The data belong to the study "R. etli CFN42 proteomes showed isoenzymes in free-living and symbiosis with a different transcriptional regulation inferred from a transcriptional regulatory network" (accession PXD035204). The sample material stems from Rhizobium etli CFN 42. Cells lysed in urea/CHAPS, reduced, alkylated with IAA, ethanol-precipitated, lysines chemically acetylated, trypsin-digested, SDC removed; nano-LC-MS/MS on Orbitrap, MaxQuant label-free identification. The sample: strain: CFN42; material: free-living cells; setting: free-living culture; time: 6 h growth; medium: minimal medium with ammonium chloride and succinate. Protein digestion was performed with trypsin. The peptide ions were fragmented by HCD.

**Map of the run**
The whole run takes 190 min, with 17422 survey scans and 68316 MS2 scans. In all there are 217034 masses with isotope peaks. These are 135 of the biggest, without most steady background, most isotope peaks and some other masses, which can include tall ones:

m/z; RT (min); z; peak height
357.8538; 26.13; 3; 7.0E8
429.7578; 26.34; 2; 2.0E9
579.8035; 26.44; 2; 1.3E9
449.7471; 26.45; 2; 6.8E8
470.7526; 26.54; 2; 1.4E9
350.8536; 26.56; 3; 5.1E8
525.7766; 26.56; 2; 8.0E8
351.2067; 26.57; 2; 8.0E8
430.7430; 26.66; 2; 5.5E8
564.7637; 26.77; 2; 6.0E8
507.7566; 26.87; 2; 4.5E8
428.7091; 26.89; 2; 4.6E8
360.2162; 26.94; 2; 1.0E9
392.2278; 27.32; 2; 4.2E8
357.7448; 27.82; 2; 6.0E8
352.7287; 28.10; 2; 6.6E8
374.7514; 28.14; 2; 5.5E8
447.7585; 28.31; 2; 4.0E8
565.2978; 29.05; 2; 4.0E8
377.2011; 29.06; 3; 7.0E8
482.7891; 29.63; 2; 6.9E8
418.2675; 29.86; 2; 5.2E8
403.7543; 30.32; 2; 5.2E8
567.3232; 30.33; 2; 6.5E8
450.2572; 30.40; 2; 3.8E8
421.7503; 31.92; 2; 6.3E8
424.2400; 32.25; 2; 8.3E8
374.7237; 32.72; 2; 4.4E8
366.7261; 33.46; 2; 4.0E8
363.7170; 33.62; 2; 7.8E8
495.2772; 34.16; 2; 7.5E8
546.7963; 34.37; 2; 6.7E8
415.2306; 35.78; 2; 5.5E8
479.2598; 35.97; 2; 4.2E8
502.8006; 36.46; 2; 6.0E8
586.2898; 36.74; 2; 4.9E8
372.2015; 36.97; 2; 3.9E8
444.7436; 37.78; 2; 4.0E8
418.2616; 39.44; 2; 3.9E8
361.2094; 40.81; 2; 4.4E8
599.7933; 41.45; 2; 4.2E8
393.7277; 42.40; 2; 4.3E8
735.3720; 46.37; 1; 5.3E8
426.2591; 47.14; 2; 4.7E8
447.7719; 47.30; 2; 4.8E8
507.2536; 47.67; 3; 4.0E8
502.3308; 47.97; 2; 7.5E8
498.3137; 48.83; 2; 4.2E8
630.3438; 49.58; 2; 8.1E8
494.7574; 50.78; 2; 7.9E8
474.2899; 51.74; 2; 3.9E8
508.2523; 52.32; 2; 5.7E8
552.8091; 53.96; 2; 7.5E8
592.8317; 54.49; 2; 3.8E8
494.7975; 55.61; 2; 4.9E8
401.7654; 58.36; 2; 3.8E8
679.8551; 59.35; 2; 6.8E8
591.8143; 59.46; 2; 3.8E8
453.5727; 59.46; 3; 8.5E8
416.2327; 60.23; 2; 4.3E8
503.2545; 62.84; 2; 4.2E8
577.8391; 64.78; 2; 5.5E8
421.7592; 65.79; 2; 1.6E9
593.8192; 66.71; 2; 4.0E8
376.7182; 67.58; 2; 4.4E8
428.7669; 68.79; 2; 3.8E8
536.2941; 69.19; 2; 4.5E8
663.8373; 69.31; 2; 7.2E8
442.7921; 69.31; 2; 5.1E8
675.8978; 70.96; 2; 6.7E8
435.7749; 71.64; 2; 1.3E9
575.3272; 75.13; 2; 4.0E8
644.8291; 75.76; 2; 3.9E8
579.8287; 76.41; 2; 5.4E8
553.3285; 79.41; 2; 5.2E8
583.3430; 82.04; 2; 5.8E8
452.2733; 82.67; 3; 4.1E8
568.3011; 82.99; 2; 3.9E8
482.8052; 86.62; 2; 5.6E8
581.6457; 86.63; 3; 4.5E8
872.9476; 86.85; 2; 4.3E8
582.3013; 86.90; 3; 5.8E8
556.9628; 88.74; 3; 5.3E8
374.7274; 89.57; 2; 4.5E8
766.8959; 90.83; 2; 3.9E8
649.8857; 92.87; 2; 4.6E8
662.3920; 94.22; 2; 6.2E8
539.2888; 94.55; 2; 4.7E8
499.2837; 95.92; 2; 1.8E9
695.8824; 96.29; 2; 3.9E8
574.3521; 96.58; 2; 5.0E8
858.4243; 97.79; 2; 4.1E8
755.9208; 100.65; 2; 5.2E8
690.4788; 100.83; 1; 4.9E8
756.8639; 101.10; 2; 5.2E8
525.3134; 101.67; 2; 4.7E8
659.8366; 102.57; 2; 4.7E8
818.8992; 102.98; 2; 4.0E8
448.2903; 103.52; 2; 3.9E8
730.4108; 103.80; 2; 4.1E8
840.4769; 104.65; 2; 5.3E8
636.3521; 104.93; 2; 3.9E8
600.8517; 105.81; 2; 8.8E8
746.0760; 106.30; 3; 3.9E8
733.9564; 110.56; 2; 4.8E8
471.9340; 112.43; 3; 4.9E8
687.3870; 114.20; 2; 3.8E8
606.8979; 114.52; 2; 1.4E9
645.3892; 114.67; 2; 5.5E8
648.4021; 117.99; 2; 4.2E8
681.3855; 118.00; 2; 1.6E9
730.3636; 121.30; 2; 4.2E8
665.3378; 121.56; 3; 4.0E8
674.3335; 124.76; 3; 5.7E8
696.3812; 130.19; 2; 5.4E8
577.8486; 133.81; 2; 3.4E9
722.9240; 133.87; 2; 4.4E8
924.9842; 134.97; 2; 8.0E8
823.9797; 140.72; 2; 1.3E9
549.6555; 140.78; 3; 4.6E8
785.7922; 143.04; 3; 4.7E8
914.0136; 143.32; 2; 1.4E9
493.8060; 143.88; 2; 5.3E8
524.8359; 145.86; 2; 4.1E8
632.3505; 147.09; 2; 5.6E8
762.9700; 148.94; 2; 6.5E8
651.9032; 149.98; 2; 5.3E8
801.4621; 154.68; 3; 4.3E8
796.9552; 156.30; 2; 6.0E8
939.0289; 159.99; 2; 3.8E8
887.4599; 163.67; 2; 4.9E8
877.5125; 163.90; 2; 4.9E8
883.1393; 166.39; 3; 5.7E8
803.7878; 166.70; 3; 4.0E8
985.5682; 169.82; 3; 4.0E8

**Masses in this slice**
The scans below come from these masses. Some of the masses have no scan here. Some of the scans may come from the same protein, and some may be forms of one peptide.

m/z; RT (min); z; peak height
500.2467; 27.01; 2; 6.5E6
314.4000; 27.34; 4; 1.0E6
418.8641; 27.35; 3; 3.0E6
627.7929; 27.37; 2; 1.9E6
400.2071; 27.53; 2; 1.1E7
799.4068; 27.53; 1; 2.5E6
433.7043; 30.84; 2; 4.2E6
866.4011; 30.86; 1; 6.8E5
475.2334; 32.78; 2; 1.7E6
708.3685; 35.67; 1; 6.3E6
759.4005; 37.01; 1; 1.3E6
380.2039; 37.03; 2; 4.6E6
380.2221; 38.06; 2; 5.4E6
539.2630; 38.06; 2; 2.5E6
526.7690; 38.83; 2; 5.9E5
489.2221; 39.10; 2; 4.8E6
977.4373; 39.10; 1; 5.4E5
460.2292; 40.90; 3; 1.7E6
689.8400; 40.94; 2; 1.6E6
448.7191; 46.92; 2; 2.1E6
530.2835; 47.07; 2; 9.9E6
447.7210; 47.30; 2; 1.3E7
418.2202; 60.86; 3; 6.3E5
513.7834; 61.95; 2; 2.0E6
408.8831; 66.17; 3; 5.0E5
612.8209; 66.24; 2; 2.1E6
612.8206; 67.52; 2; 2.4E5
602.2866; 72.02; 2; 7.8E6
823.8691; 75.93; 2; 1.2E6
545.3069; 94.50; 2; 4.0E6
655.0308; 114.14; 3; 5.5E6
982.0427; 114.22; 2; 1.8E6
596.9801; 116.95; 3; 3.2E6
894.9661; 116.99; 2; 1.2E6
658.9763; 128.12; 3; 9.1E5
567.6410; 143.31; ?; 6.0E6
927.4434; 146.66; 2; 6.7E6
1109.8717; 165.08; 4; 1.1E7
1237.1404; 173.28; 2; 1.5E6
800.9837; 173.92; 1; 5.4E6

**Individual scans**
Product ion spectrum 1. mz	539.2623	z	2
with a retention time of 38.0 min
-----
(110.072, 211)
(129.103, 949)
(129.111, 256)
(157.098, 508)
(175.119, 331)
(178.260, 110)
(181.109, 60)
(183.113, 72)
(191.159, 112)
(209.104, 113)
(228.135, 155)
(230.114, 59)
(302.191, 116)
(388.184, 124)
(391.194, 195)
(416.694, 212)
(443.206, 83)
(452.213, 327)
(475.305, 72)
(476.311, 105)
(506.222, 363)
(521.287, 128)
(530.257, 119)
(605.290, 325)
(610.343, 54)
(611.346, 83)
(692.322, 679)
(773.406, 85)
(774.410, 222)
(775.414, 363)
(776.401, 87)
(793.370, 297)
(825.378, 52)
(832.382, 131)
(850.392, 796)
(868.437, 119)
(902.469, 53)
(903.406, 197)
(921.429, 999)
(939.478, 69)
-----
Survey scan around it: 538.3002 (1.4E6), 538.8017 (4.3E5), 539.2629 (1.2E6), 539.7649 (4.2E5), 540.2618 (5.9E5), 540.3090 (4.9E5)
What each peak is: 175.119 = y1 +R, 391.194 = y3 +TD, 506.222 = y4 +D, 605.290 = y5 +V, 692.322 = y6 +S, 793.370 = y7 +T, 850.392 = y8 +G, 921.429 = y9 +A, 157.098 = b2 +GV, 228.135 = b3 +A, 903.406 = b10, 388.184 = y7-18^2, 832.382 = y8-18, 416.694 = y8-18^2, 452.213 = y9-18^2, 129.103 = a2, 530.257 = parent-18^2, 230.114 = internal AGT
Sequence: GVAGTSVDTDR
ID confidence: 0.99
From: Ribose ABC transporter, substrate-binding protein (rbsBch2, Q2K9A4)

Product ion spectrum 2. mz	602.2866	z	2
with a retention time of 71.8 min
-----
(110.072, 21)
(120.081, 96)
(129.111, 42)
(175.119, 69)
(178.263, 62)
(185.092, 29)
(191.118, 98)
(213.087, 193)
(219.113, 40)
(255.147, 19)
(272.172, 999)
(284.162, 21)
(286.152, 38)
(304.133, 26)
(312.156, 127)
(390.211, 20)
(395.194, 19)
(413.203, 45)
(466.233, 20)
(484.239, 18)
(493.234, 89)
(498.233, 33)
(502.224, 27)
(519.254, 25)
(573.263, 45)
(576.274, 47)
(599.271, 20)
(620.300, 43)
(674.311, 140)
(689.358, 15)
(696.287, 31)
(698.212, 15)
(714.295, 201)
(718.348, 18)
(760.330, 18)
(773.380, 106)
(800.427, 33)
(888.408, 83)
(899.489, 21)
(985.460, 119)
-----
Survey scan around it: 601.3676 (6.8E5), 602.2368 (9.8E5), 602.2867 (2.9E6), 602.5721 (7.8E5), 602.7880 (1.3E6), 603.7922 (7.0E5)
What each peak is: 175.119 = y1 +R, 272.172 = y2 +P, 502.224 = y4 +DD, 573.263 = y5 +A, 674.311 = y6 +T, 773.380 = y7 +V, 888.408 = y8 +D, 985.460 = y9 +P, 493.234 = y9^2, 219.113 = b2 +FA, 255.147 = y2-17, 191.118 = a2, 185.092 = internal PD-28, 213.087 = internal PD, 312.156 = internal PDV, 413.203 = internal PDVT, 484.239 = internal PDVTA, 599.271 = internal PDVTAD, 120.081 = immonium F
Sequence: FAPDVTADDPR
ID confidence: 0.99
From: Glutathione peroxidase (btuE, Q2K9T7)

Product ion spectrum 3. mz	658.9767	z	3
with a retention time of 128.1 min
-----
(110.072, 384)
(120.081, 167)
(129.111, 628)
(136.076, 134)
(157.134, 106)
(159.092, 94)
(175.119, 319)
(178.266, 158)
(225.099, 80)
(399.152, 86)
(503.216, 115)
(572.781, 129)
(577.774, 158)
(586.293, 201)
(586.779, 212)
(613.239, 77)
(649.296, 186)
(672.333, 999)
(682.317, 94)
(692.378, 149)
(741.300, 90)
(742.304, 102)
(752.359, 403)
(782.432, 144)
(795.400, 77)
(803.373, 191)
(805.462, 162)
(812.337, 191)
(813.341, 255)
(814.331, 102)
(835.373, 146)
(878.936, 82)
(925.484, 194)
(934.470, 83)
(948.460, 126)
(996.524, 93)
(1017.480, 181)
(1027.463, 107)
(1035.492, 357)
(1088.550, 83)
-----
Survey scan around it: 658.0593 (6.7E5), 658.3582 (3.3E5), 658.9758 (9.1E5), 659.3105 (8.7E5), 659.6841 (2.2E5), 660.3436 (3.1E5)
What each peak is: 175.119 = y1 +R, 672.333 = y6, 803.373 = y7 +M, 1027.463 = y9 +SH, 649.296 = b5, 835.373 = b6 +W, 948.460 = b7 +L, 1035.492 = b8 +S, 586.779 = b9^2 +H, 1017.480 = b8-18, 577.774 = b9-18^2, 225.099 = internal SH, 110.072 = immonium H, 120.081 = immonium F, 159.092 = immonium W
Sequence: RTEFDWLSHMPGEVDR
ID confidence: 0.90
From: Lysophospholipase protein (RHE_CH02875, Q2K693)

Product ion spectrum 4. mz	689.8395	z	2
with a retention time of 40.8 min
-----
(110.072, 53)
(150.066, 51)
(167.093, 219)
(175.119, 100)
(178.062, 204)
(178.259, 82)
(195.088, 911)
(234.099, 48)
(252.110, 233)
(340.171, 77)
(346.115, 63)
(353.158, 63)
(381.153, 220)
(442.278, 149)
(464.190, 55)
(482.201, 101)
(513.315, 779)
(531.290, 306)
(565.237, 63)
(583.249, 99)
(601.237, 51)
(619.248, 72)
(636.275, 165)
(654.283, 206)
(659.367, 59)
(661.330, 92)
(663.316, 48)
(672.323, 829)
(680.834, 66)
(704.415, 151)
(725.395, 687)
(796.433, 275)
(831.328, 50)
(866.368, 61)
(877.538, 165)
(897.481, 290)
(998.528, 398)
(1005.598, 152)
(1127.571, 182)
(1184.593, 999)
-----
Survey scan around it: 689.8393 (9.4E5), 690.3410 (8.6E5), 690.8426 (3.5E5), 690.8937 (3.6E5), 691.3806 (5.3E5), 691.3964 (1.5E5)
What each peak is: 175.119 = y1 +R, 442.278 = y4 +PIG, 513.315 = y5 +A, 725.395 = y7 +PD, 796.433 = y8 +A, 897.481 = y9 +T, 998.528 = y10 +T, 1127.571 = y11 +E, 1184.593 = y12 +G, 661.330 = y13^2 +H, 195.088 = b2 +GH, 252.110 = b3 +G, 381.153 = b4 +E, 482.201 = b5 +T, 583.249 = b6 +T, 654.283 = b7 +A, 866.368 = b9 +PD, 234.099 = b3-18, 464.190 = b5-18, 565.237 = b6-18, 636.275 = b7-18, 167.093 = a2, 353.158 = a4, 680.834 = parent-18^2, 110.072 = immonium H
Sequence: GHGETTAPDAPIGR
ID confidence: 0.99
From: Lysophospholipase protein (RHE_CH02875, Q2K693)

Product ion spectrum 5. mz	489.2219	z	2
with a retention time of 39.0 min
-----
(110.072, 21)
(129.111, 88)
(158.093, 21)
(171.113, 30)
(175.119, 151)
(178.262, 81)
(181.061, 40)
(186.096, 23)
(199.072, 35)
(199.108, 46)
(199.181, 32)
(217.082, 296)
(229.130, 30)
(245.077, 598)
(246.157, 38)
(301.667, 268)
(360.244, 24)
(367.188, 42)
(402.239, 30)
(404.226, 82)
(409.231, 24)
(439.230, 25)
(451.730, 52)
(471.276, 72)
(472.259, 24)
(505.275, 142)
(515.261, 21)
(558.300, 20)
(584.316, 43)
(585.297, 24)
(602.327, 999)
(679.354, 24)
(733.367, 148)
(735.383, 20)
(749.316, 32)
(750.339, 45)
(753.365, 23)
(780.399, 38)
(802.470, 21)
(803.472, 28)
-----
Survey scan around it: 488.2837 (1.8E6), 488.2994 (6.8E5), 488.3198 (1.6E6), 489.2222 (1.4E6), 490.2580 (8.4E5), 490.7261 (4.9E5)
What each peak is: 175.119 = y1 +R, 404.226 = y4 +GAT, 505.275 = y5 +T, 602.327 = y6 +P, 301.667 = y6^2, 733.367 = y7 +M, 367.188 = y7^2, 245.077 = b2 +DE, 158.093 = y1-17, 584.316 = y6-18, 585.297 = y6-17, 217.082 = a2, 171.113 = internal PT-28, 199.108 = internal PT
Sequence: DEMPTGATR
ID confidence: 0.98
From: Probable oxidoreductase protein (RHE_PE00404, Q2K142)

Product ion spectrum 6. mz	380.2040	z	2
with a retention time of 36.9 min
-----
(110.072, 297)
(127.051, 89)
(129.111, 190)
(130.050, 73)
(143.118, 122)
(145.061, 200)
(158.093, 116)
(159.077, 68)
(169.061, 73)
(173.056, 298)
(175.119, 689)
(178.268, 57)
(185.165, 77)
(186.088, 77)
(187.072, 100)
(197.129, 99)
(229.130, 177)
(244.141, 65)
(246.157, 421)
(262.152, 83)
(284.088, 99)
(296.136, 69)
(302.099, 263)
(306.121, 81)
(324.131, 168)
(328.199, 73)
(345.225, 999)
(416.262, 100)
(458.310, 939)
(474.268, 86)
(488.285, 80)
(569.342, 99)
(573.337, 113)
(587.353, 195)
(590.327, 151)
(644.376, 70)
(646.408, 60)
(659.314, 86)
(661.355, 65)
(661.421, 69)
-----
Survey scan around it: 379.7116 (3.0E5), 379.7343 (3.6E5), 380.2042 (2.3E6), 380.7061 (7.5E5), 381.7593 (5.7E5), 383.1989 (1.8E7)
What each peak is: 175.119 = y1 +R, 246.157 = y2 +A, 345.225 = y3 +V, 458.310 = y4 +I, 587.353 = y5 +E, 644.376 = y6 +G, 173.056 = b2 +DG, 302.099 = b3 +E, 158.093 = y1-17, 229.130 = y2-17, 328.199 = y3-17, 569.342 = y5-18, 284.088 = b3-18, 145.061 = a2, 159.077 = internal GE-28, 169.061 = internal GE-18, 187.072 = internal GE
Sequence: DGEIVAR
ID confidence: 0.99
From: Glutathione peroxidase (btuE, Q2K9T7)

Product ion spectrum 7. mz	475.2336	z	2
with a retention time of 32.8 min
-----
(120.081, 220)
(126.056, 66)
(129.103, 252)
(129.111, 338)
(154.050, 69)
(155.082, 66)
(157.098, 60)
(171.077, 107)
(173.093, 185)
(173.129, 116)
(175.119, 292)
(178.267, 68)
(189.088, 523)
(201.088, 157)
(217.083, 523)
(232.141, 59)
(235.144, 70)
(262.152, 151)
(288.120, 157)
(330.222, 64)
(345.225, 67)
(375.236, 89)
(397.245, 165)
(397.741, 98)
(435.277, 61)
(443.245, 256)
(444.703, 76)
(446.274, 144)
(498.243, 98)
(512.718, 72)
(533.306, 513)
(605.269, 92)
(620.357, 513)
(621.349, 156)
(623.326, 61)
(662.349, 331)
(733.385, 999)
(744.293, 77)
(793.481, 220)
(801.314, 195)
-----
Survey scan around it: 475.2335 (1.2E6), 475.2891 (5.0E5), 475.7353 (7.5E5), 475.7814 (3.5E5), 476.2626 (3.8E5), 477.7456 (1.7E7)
What each peak is: 175.119 = y1 +R, 262.152 = y2 +S, 375.236 = y3 +I, 446.274 = y4 +A, 533.306 = y5 +S, 662.349 = y6 +E, 733.385 = y7 +A, 217.083 = b2 +SE, 288.120 = b3 +A, 189.088 = a2, 173.093 = internal EA-28, 201.088 = internal EA
Sequence: SEAESAISR
ID confidence: 0.99
From: Hypothetical conserved protein (RHE_CH02153, Q2K8A0)

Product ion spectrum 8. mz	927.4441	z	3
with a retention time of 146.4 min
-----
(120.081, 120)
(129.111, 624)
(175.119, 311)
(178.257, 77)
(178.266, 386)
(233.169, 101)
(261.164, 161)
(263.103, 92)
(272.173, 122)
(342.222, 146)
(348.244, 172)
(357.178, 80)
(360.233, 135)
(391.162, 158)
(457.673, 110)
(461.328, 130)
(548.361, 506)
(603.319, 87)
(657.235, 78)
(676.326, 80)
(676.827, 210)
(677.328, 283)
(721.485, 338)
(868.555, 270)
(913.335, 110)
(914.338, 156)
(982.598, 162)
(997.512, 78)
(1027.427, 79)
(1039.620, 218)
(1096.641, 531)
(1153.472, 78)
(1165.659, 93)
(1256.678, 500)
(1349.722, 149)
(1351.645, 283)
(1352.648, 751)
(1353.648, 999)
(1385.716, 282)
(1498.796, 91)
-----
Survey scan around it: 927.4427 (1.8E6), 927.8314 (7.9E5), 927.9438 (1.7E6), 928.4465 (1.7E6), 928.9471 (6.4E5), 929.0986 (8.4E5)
What each peak is: none
Sequence: unidentified

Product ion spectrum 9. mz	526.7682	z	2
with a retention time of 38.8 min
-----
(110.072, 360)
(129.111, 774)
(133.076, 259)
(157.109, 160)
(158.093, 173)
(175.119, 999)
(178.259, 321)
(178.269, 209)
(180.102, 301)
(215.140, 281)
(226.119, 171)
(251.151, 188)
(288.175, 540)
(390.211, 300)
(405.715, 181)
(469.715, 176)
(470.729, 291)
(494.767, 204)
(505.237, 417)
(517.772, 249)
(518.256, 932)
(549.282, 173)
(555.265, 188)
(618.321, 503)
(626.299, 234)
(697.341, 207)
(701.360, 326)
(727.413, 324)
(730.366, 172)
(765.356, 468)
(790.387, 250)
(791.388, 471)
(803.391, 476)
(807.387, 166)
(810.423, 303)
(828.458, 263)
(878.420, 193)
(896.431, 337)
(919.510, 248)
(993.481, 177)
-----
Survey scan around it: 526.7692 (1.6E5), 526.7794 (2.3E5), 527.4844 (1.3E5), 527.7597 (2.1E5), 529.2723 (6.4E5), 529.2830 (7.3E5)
What each peak is: 175.119 = y1 +R, 549.282 = y5, 896.431 = y8 +FAE, 807.387 = b7, 878.420 = b8 +A, 157.109 = y1-18, 158.093 = y1-17, 518.256 = parent-17^2
Sequence: RFAETMAAR
ID confidence: 0.98
From: Lysophospholipase protein (RHE_CH02875, Q2K693)

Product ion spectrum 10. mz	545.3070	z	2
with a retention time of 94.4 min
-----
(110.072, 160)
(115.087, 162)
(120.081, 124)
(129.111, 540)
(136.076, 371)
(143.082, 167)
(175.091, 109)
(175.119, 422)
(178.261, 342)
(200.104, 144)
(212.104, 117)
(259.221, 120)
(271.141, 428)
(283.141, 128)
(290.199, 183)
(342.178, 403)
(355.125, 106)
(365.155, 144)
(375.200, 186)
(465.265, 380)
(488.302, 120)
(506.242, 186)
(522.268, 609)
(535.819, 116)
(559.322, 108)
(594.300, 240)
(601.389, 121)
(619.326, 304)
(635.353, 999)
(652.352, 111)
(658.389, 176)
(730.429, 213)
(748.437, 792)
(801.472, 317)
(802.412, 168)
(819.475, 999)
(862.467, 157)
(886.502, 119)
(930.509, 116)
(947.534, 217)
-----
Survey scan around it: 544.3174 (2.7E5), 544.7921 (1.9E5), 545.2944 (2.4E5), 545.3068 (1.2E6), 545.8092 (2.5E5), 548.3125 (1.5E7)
What each peak is: 175.119 = y1 +R, 375.200 = y3 +AE, 522.268 = y4 +F, 635.353 = y5 +L, 748.437 = y6 +I, 819.475 = y7 +A, 947.534 = y8 +Q, 143.082 = b2 +AA, 271.141 = b3 +Q, 342.178 = b4 +A, 730.429 = y6-18, 801.472 = y7-18, 930.509 = y8-17, 465.265 = y8-18^2, 115.087 = a2, 200.104 = internal AQ, 120.081 = immonium F
Sequence: AAQAILFAER
ID confidence: 0.99
From: Lysophospholipase protein (RHE_CH02875, Q2K693)

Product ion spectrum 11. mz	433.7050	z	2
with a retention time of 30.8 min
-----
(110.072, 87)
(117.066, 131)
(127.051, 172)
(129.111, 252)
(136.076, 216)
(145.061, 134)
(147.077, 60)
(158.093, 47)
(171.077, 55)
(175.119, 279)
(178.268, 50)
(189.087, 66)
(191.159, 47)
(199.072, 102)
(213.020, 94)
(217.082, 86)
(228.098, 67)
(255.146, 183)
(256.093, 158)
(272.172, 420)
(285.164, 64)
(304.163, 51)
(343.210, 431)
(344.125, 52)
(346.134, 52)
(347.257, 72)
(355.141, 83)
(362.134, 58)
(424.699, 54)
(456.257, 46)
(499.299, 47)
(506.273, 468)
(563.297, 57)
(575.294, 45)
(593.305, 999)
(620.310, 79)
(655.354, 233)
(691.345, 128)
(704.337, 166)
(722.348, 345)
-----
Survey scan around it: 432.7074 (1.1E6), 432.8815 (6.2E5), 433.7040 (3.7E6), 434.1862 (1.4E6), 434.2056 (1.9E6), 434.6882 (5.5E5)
What each peak is: 175.119 = y1 +R, 272.172 = y2 +P, 343.210 = y3 +A, 506.273 = y4 +Y, 593.305 = y5 +S, 722.348 = y6 +E, 145.061 = b2 +GS, 158.093 = y1-17, 255.146 = y2-17, 575.294 = y5-18, 704.337 = y6-18, 127.051 = b2-18, 256.093 = b3-18, 117.066 = a2, 424.699 = parent-18^2, 189.087 = internal SE-28, 199.072 = internal SE-18, 217.082 = internal SE, 136.076 = immonium Y
Sequence: GSESYAPR
ID confidence: 0.99
From: Probable oxidoreductase protein (RHE_PE00404, Q2K142)

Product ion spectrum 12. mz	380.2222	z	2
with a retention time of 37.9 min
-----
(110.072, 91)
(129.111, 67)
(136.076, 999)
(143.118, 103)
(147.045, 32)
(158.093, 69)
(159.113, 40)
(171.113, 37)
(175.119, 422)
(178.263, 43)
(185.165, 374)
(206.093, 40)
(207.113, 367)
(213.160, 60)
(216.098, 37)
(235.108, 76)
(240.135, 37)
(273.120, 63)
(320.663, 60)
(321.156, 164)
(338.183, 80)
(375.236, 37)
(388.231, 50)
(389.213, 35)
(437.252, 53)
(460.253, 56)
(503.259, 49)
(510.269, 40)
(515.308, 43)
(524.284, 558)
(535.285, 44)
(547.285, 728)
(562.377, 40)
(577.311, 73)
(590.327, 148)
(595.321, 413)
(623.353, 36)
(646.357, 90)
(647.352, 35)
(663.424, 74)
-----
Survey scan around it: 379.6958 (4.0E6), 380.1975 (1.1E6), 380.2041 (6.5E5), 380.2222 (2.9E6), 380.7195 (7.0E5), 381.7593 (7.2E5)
What each peak is: 175.119 = y1 +R, 389.213 = y3 +VD, 460.253 = y4 +A, 547.285 = y5 +S, 646.357 = y6 +V, 213.160 = b2 +LV, 158.093 = y1-17, 273.120 = y2-17, 185.165 = a2
Sequence: LVSAVDR
ID confidence: 0.98
From: Glutathione peroxidase (btuE, Q2K9T7)

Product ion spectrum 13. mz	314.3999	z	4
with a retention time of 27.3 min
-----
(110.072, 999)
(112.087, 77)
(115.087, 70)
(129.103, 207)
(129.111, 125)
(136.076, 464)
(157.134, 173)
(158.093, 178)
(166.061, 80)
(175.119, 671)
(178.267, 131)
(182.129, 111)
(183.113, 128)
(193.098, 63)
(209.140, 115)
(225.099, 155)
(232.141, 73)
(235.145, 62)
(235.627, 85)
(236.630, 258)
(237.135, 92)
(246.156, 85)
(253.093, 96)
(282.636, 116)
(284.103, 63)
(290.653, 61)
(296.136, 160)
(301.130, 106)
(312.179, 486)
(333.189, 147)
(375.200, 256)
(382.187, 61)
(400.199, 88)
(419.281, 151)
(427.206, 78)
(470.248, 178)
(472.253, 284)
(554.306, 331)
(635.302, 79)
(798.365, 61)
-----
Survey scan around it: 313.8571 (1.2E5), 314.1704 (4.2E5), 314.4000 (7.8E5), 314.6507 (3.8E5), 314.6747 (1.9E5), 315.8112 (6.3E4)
What each peak is: 175.119 = y1 +R, 312.179 = y2 +H, 427.206 = y3 +D, 282.636 = y4^2 +H, 635.302 = y5 +A, 798.365 = y6 +Y, 158.093 = y1-17, 193.098 = a2, 209.140 = internal HV-28, 225.099 = internal HD-28, 237.135 = internal HV, 253.093 = internal HD, 301.130 = internal YH, 400.199 = internal YHV, 110.072 = immonium H, 112.087 = immonium R-17, 136.076 = immonium Y
Sequence: GYHVYAHDHR
ID confidence: 0.99
From: Lysophospholipase protein (RHE_CH02875, Q2K693)

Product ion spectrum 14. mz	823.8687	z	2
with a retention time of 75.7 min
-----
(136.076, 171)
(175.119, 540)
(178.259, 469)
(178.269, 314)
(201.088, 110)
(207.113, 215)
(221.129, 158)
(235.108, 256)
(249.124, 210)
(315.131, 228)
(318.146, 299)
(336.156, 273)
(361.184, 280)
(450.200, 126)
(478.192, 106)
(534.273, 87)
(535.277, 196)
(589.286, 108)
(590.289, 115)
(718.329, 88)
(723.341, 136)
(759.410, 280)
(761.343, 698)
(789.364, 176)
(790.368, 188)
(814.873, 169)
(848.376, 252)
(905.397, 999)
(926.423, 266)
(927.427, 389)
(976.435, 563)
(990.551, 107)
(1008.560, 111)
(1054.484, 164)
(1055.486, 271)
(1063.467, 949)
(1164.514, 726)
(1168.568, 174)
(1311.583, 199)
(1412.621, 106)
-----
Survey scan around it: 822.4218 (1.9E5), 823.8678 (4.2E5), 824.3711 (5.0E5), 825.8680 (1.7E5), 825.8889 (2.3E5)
What each peak is: 175.119 = y1 +R, 361.184 = y3 +AD, 761.343 = y7, 848.376 = y8 +S, 905.397 = y9 +G, 976.435 = y10 +A, 1063.467 = y11 +S, 1164.514 = y12 +T, 1311.583 = y13 +F, 1412.621 = y14 +T, 235.108 = b2 +AY, 336.156 = b3 +T, 318.146 = b3-18, 207.113 = a2, 221.129 = internal TF-28, 249.124 = internal TF, 136.076 = immonium Y
Sequence: AYTFTSAGSPSTDADR
ID confidence: 0.99
From: Hypothetical conserved protein (RHE_CH02153, Q2K8A0)

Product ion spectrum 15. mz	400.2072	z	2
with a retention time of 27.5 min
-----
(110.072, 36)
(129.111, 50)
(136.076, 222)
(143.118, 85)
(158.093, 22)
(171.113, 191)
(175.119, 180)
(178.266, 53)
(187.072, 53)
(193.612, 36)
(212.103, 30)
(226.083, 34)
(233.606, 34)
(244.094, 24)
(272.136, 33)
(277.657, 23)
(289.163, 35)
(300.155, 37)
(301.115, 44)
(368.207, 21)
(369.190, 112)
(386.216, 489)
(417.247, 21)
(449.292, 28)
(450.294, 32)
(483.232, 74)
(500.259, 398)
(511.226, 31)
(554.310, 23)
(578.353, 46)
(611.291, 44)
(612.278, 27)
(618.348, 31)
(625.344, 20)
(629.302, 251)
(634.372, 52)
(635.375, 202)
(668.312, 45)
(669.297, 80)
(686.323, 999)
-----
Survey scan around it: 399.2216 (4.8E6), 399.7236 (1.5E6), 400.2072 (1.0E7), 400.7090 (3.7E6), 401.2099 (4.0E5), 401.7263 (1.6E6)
What each peak is: 175.119 = y1 +R, 289.163 = y2 +N, 386.216 = y3 +P, 500.259 = y4 +N, 629.302 = y5 +E, 686.323 = y6 +G, 171.113 = b2 +LG, 300.155 = b3 +E, 158.093 = y1-17, 272.136 = y2-17, 368.207 = y3-18, 369.190 = y3-17, 483.232 = y4-17, 611.291 = y5-18, 612.278 = y5-17, 668.312 = y6-18, 669.297 = y6-17, 143.118 = a2, 187.072 = internal GE, 212.103 = internal NP, 226.083 = internal EN-18, 244.094 = internal EN, 301.115 = internal GEN
Sequence: LGENPNR
ID confidence: 0.99
From: Probable oxidoreductase protein (RHE_PE00404, Q2K142)

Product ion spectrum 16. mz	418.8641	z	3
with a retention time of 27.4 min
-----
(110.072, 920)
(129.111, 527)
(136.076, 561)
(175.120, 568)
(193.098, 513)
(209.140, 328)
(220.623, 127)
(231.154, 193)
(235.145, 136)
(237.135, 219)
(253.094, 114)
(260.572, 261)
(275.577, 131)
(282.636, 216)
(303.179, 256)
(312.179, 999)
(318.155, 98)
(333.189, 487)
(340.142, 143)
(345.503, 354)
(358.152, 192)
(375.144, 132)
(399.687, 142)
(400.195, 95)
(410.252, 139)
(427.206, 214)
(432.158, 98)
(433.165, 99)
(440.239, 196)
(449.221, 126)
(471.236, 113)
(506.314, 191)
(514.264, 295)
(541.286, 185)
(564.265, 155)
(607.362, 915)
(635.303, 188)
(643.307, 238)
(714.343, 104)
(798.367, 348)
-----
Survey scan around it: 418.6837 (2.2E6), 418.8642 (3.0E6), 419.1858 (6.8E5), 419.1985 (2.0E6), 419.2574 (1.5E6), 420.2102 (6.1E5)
Same neutral mass as scan 13, at another charge and at about the same time. Recurring here: scan 13's y1, y2, y3, y4^2, y5 and y6.
What each peak is: 175.120 = y1 +R, 312.179 = y2 +H, 427.206 = y3 +D, 564.265 = y4 +H, 282.636 = y4^2, 635.303 = y5 +A, 318.155 = y5^2, 798.367 = y6 +Y, 399.687 = y6^2, 449.221 = y7^2 +V, 345.503 = y8^3 +H, 358.152 = b3 +GYH, 340.142 = b3-18, 193.098 = a2, 209.140 = internal HV-28, 237.135 = internal HV, 253.094 = internal HD, 471.236 = internal HVYA, 110.072 = immonium H, 136.076 = immonium Y
Sequence: GYHVYAHDHR
ID confidence: 0.99
From: Lysophospholipase protein (RHE_CH02875, Q2K693)

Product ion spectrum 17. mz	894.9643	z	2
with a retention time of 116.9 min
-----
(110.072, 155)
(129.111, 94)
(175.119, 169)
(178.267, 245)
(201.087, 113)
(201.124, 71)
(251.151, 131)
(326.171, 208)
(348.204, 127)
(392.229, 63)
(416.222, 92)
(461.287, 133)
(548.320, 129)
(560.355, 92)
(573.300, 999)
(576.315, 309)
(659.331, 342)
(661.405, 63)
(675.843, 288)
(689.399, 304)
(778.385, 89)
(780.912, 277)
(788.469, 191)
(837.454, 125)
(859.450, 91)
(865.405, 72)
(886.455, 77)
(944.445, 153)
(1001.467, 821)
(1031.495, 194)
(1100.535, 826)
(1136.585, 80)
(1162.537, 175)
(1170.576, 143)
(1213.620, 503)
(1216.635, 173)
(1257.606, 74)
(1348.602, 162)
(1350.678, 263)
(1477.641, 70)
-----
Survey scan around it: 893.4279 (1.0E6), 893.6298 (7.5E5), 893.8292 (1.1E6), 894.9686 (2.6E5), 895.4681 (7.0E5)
What each peak is: 175.119 = y1 +R, 573.300 = y5, 944.445 = y9, 1001.467 = y10 +G, 1100.535 = y11 +V, 1213.620 = y12 +L, 1350.678 = y13 +H, 675.843 = y13^2, 780.912 = y15^2 +PI, 837.454 = y16^2 +L, 326.171 = b3 +DLP, 576.315 = b5 +IH, 689.399 = b6 +L, 788.469 = b7 +V, 1216.635 = b12, 201.124 = a2, 548.320 = a5, 661.405 = a6, 886.455 = parent-17^2, 251.151 = internal IH, 348.204 = internal PIH, 461.287 = internal LPIH, 560.355 = internal PIHLV, 110.072 = immonium H
Sequence: DLPIHLVGGAQDPATER
ID confidence: 0.99
From: Lysophospholipase protein (RHE_CH02875, Q2K693)
Probable second peptide in the scan: AEIEGEMGDSLPGMQAR [z=2] - 201.087 = b2, 659.331 = y6, 859.450 = y8, 1031.495 = y10, 1162.537 = y11, 1348.602 = y13, 1477.641 = y14

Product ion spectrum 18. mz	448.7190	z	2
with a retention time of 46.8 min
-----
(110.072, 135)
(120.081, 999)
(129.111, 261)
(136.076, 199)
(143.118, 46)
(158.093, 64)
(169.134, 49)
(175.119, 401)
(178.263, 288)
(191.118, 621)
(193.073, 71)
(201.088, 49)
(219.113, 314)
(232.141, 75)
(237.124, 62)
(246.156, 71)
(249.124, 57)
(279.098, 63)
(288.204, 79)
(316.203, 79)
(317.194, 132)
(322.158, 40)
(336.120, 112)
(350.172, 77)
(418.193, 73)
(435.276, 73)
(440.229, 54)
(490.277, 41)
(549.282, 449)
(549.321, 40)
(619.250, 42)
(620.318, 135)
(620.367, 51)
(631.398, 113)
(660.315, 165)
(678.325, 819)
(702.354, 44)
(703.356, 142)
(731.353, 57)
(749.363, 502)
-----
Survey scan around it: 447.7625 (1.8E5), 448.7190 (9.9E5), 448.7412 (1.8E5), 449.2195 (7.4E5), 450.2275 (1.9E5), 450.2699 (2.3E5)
What each peak is: 175.119 = y1 +R, 246.156 = y2 +A, 317.194 = y3 +A, 549.282 = y5 +TM, 678.325 = y6 +E, 749.363 = y7 +A, 219.113 = b2 +FA, 158.093 = y1-17, 660.315 = y6-18, 731.353 = y7-18, 191.118 = a2, 201.088 = internal AE, 120.081 = immonium F
Sequence: FAETMAAR
ID confidence: 0.95
From: Lysophospholipase protein (RHE_CH02875, Q2K693)

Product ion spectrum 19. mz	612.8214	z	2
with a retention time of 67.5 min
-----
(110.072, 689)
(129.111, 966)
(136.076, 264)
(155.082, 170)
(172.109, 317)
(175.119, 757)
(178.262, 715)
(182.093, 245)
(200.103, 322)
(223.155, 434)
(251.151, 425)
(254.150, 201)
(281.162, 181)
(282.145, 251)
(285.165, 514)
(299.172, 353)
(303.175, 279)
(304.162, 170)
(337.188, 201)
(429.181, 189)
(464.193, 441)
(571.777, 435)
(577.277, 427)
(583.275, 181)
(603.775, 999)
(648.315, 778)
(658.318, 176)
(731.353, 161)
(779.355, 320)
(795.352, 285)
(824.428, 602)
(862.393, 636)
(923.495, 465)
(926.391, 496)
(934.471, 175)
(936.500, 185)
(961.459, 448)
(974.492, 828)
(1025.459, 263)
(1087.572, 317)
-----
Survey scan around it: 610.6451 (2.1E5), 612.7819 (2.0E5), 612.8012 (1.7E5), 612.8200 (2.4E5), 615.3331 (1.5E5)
What each peak is: 175.119 = y1 +R, 974.492 = y9, 1087.572 = y10 +L, 251.151 = b2 +HL, 223.155 = a2, 110.072 = immonium H
Sequence: HLGQALDDSLR
ID confidence: 0.90
From: Probable oxidoreductase protein (RHE_PE00404, Q2K142)
Probable second peptide in the scan: QAVMM(+15.99)AIC(+57.02)ER [z=2] - 200.103 = b2, 299.172 = b3, 304.162 = y2, 464.193 = y3, 577.277 = y4, 648.315 = y5, 795.352 = y6, 926.391 = y7, 1025.459 = y8

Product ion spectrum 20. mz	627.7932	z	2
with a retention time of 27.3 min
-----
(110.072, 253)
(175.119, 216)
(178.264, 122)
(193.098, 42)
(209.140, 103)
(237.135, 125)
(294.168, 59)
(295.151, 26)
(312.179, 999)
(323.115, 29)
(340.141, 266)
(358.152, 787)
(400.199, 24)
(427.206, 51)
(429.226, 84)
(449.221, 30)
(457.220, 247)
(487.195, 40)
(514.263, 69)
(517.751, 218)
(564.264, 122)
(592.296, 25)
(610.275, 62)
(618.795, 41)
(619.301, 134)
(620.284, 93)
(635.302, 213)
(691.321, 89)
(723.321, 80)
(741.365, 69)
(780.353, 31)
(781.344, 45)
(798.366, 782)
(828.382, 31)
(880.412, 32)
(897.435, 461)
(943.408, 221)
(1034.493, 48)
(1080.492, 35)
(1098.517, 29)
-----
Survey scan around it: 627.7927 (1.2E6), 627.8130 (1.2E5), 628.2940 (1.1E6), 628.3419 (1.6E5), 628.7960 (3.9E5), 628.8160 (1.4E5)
Same neutral mass as scan 13, at another charge and at about the same time. Shared peaks include that scan's y1, y2, y3, y5 and y6.
What each peak is: 175.119 = y1 +R, 312.179 = y2 +H, 427.206 = y3 +D, 564.264 = y4 +H, 635.302 = y5 +A, 798.366 = y6 +Y, 897.435 = y7 +V, 449.221 = y7^2, 1034.493 = y8 +H, 517.751 = y8^2, 358.152 = b3 +GYH, 457.220 = b4 +V, 620.284 = b5 +Y, 691.321 = b6 +A, 828.382 = b7 +H, 943.408 = b8 +D, 294.168 = y2-18, 295.151 = y2-17, 780.353 = y6-18, 781.344 = y6-17, 880.412 = y7-17, 340.141 = b3-18, 193.098 = a2, 429.226 = a4, 209.140 = internal HV-28, 237.135 = internal HV, 400.199 = internal YHV, 487.195 = internal YAHD, 110.072 = immonium H
Sequence: GYHVYAHDHR
ID confidence: 0.99
From: Lysophospholipase protein (RHE_CH02875, Q2K693)

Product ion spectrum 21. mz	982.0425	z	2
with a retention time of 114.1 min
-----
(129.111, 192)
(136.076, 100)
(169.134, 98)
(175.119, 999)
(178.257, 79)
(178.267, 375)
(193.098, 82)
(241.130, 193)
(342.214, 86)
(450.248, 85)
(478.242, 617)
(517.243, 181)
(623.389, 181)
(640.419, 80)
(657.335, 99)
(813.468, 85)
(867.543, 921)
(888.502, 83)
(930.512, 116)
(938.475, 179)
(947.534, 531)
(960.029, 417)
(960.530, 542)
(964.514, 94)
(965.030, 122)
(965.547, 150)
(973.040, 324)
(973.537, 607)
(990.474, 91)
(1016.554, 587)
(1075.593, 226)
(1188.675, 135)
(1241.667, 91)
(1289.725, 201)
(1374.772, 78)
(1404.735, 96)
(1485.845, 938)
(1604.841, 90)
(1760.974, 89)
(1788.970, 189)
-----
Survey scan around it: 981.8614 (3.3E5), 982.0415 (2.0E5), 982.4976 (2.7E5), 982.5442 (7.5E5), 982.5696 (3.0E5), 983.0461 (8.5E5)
What each peak is: 175.119 = y1 +R, 947.534 = y8, 1075.593 = y9 +Q, 1188.675 = y10 +L, 1289.725 = y11 +T, 1485.845 = y13 +PV, 478.242 = b4, 888.502 = b8, 1016.554 = b9 +Q, 1241.667 = b11 +PQ, 1404.735 = b12 +Y, 1604.841 = b14 +SL, 1788.970 = b16 +LA, 342.214 = y3-17, 930.512 = y8-17, 657.335 = b6-17, 193.098 = a2, 450.248 = a4, 1760.974 = a16, 973.040 = parent-18^2, 973.537 = parent-17^2, 517.243 = internal QPQY, 136.076 = immonium Y
Sequence: GYTRPVTLQPQYSLLAR
ID confidence: 0.99
From: Probable oxidoreductase protein (RHE_PE00404, Q2K142)

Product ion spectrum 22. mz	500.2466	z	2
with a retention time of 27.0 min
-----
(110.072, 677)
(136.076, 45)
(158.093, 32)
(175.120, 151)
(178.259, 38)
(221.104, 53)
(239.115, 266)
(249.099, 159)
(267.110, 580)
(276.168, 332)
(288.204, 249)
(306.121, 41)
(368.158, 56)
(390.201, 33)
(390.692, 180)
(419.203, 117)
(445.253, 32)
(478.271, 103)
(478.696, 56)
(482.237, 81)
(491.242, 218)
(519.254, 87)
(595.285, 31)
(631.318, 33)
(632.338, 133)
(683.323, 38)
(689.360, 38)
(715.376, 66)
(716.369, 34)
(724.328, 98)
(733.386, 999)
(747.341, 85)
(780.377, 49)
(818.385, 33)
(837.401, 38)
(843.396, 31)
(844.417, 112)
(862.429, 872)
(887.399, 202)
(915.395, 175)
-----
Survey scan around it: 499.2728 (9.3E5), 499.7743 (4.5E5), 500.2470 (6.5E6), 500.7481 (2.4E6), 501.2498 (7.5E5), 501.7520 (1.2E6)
What each peak is: 175.120 = y1 +R, 276.168 = y2 +T, 519.254 = y4 +NE, 632.338 = y5 +L, 733.386 = y6 +T, 862.429 = y7 +E, 267.110 = b2 +HE, 368.158 = b3 +T, 595.285 = b5 +LN, 724.328 = b6 +E, 158.093 = y1-17, 715.376 = y6-18, 844.417 = y7-18, 249.099 = b2-18, 239.115 = a2, 491.242 = parent-18^2, 110.072 = immonium H
Sequence: HETLNETR
ID confidence: 0.99
From: Lysophospholipase protein (RHE_CH02875, Q2K693)

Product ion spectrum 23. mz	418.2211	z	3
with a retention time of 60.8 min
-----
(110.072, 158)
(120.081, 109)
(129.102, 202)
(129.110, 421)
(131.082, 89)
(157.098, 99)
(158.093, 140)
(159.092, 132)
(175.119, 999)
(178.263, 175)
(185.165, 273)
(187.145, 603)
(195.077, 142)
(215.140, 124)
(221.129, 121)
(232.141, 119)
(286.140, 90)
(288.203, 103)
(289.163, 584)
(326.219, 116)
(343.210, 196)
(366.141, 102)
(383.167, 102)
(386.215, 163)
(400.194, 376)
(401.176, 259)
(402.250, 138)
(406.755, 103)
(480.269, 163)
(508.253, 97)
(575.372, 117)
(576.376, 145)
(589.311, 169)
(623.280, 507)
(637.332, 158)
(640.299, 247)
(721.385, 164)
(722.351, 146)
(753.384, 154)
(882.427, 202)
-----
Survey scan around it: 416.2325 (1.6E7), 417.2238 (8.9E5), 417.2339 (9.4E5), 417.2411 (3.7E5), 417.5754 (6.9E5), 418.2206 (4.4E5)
What each peak is: 175.119 = y1 +R, 343.210 = y3 +PA, 480.269 = y4 +H, 640.299 = y5 +C(+57.02), 753.384 = y6 +I, 882.427 = y7 +E, 215.140 = b2 +TL, 158.093 = y1-17, 623.280 = y5-17, 187.145 = a2, 129.102 = internal GV-28, 157.098 = internal GV, 286.140 = internal GVE, 110.072 = immonium H
Sequence: TLGVEIC(+57.02)HPAR
ID confidence: 0.99
From: Hypothetical conserved protein (RHE_CH02067, Q2K8I5)

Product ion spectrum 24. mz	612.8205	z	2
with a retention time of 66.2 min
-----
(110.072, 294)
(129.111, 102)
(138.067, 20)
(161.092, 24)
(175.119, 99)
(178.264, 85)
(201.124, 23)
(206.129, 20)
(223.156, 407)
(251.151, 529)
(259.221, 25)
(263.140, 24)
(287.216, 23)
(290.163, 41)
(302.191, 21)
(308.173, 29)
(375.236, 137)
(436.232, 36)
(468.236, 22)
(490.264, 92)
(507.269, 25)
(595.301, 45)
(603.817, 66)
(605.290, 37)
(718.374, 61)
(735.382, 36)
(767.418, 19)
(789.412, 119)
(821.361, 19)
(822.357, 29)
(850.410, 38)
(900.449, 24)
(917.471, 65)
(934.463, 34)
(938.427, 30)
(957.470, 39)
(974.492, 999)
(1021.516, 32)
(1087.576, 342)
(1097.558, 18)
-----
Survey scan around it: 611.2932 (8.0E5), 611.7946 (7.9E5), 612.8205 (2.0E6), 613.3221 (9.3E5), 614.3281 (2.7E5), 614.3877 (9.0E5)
Same precursor as scan 19. Recurring here: that scan's b2, y1, y9 and y10.
What each peak is: 175.119 = y1 +R, 375.236 = y3 +SL, 490.264 = y4 +D, 605.290 = y5 +D, 718.374 = y6 +L, 789.412 = y7 +A, 917.471 = y8 +Q, 974.492 = y9 +G, 1087.576 = y10 +L, 251.151 = b2 +HL, 308.173 = b3 +G, 436.232 = b4 +Q, 507.269 = b5 +A, 735.382 = b7 +LD, 850.410 = b8 +D, 900.449 = y8-17, 957.470 = y9-17, 290.163 = b3-18, 223.156 = a2, 603.817 = parent-18^2, 201.124 = internal SL, 110.072 = immonium H
Sequence: HLGQALDDSLR
ID confidence: 0.99
From: Probable oxidoreductase protein (RHE_PE00404, Q2K142)

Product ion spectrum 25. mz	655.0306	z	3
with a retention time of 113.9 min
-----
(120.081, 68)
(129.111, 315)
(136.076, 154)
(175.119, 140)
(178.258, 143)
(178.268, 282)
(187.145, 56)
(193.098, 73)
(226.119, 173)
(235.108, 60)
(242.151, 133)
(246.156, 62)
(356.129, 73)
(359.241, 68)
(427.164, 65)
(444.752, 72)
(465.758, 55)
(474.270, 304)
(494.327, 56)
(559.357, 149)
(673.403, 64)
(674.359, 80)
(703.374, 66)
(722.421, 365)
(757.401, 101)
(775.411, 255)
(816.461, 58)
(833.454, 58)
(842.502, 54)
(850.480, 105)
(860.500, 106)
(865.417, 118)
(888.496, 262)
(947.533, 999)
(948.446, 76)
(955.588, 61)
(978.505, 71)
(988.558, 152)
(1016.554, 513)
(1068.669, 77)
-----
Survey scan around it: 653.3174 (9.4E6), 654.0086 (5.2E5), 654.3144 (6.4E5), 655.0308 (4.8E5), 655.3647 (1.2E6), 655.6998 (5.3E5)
Same neutral mass as scan 21, in a different charge state and at about the same time. The peaks in common include scan 21's b8, b9, y1 and y8.
What each peak is: 175.119 = y1 +R, 246.156 = y2 +A, 359.241 = y3 +L, 559.357 = y5 +SL, 722.421 = y6 +Y, 850.480 = y7 +Q, 947.533 = y8 +P, 474.270 = y8^2, 674.359 = b6, 775.411 = b7 +T, 888.496 = b8 +L, 444.752 = b8^2, 1016.554 = b9 +Q, 833.454 = y7-17, 465.758 = y8-17^2, 757.401 = b7-18, 193.098 = a2, 860.500 = a8, 988.558 = a9, 226.119 = internal QP, 242.151 = internal LQ, 136.076 = immonium Y
Sequence: GYTRPVTLQPQYSLLAR
ID confidence: 0.99
From: Probable oxidoreductase protein (RHE_PE00404, Q2K142)

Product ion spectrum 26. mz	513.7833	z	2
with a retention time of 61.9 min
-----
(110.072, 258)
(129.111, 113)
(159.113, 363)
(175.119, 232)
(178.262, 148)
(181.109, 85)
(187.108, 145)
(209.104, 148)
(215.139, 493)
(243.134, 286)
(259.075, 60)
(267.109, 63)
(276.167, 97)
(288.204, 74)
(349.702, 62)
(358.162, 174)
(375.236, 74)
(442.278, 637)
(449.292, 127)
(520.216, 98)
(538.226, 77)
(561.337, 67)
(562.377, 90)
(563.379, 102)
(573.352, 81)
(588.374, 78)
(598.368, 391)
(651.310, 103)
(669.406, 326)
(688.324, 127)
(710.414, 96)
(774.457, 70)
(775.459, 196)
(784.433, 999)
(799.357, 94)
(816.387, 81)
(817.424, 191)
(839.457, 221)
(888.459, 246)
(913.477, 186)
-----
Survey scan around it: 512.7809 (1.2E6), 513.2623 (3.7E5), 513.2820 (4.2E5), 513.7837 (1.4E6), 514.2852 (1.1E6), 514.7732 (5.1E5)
What each peak is: 175.119 = y1 +R, 442.278 = y4 +PVA, 598.368 = y6 +GV, 669.406 = y7 +A, 784.433 = y8 +D, 913.477 = y9 +E, 243.134 = b2 +LE, 358.162 = b3 +D, 215.139 = a2
Sequence: LEDAGVPVAR
ID confidence: 0.99
From: Hypothetical conserved protein (RHE_CH02153, Q2K8A0)

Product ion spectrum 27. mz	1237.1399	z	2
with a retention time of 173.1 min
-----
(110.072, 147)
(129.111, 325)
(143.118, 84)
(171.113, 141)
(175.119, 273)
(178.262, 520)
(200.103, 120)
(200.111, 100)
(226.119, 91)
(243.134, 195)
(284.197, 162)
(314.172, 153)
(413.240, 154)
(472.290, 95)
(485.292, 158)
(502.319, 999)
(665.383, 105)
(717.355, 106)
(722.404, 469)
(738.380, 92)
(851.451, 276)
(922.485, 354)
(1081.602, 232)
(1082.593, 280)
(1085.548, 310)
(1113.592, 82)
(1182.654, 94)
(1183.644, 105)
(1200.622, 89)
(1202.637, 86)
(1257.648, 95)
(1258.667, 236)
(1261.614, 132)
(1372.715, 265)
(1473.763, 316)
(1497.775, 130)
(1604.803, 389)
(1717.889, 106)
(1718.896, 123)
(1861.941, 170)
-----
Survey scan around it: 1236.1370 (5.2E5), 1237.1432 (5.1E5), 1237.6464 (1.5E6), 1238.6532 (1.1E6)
What each peak is: none
Sequence: none found

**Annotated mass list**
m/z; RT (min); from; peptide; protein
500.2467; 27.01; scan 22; HETLNETR; Lysophospholipase protein (Q2K693)
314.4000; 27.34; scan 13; GYHVYAHDHR; Lysophospholipase protein (Q2K693)
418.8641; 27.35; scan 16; GYHVYAHDHR; Lysophospholipase protein (Q2K693)
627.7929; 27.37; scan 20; GYHVYAHDHR; Lysophospholipase protein (Q2K693)
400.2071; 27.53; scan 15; LGENPNR; Probable oxidoreductase protein (Q2K142)
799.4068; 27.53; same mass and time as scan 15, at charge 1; LGENPNR; Probable oxidoreductase protein (Q2K142)
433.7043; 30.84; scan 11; GSESYAPR; Probable oxidoreductase protein (Q2K142)
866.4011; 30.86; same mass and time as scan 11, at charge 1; GSESYAPR; Probable oxidoreductase protein (Q2K142)
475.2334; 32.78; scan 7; SEAESAISR; Hypothetical conserved protein (Q2K8A0)
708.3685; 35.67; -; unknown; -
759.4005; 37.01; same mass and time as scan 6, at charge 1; DGEIVAR; btuE
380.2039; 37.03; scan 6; DGEIVAR; btuE
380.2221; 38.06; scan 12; LVSAVDR; btuE
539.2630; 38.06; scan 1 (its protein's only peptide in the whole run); GVAGTSVDTDR; rbsBch2 (rests on one peptide)
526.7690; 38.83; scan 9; RFAETMAAR; Lysophospholipase protein (Q2K693)
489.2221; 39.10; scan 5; DEMPTGATR; Probable oxidoreductase protein (Q2K142)
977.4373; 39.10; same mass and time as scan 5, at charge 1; DEMPTGATR; Probable oxidoreductase protein (Q2K142)
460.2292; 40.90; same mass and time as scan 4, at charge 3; GHGETTAPDAPIGR; Lysophospholipase protein (Q2K693)
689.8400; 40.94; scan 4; GHGETTAPDAPIGR; Lysophospholipase protein (Q2K693)
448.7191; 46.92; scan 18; FAETMAAR; Lysophospholipase protein (Q2K693)
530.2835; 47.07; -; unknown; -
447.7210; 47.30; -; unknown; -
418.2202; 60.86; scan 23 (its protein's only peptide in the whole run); TLGVEIC(+57.02)HPAR; Hypothetical conserved protein (Q2K8I5) (rests on one peptide)
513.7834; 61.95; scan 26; LEDAGVPVAR; Hypothetical conserved protein (Q2K8A0)
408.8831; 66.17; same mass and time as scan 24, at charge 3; HLGQALDDSLR; Probable oxidoreductase protein (Q2K142)
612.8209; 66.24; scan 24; HLGQALDDSLR; Probable oxidoreductase protein (Q2K142)
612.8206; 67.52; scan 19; HLGQALDDSLR; Probable oxidoreductase protein (Q2K142)
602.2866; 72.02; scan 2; FAPDVTADDPR; btuE
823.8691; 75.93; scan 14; AYTFTSAGSPSTDADR; Hypothetical conserved protein (Q2K8A0)
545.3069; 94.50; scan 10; AAQAILFAER; Lysophospholipase protein (Q2K693)
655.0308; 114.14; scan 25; GYTRPVTLQPQYSLLAR; Probable oxidoreductase protein (Q2K142)
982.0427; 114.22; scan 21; GYTRPVTLQPQYSLLAR; Probable oxidoreductase protein (Q2K142)
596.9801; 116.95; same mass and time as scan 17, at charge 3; DLPIHLVGGAQDPATER; Lysophospholipase protein (Q2K693)
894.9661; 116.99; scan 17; DLPIHLVGGAQDPATER; Lysophospholipase protein (Q2K693)
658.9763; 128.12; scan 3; RTEFDWLSHMPGEVDR; Lysophospholipase protein (Q2K693)
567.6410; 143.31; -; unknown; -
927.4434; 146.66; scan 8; unknown; -
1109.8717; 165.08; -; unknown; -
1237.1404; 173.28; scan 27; unknown; -
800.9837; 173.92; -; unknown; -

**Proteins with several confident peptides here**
- Scans 2, 6 and 12: 3 peptides of Glutathione peroxidase (btuE, Q2K9T7). These scans cover residues 153-177 of its 182 residues.
- Scans 3, 4, 9, 10, 13, 16, 17, 18, 20 and 22: 8 peptides of Lysophospholipase protein (RHE_CH02875, Q2K693). These scans cover residues 45-77, 148-157, 185-200, 238-254 and 283-290 of its 309 residues.
- Scans 5, 11, 15, 19, 21, 24 and 25: 5 peptides of Probable oxidoreductase protein (RHE_PE00404, Q2K142). These scans cover residues 99-109, 170-186 and 221-244 of its 343 residues.
- Scans 7, 14 and 26: 3 peptides of Hypothetical conserved protein (RHE_CH02153, Q2K8A0). These scans cover residues 67-85 and 228-243 of its 263 residues.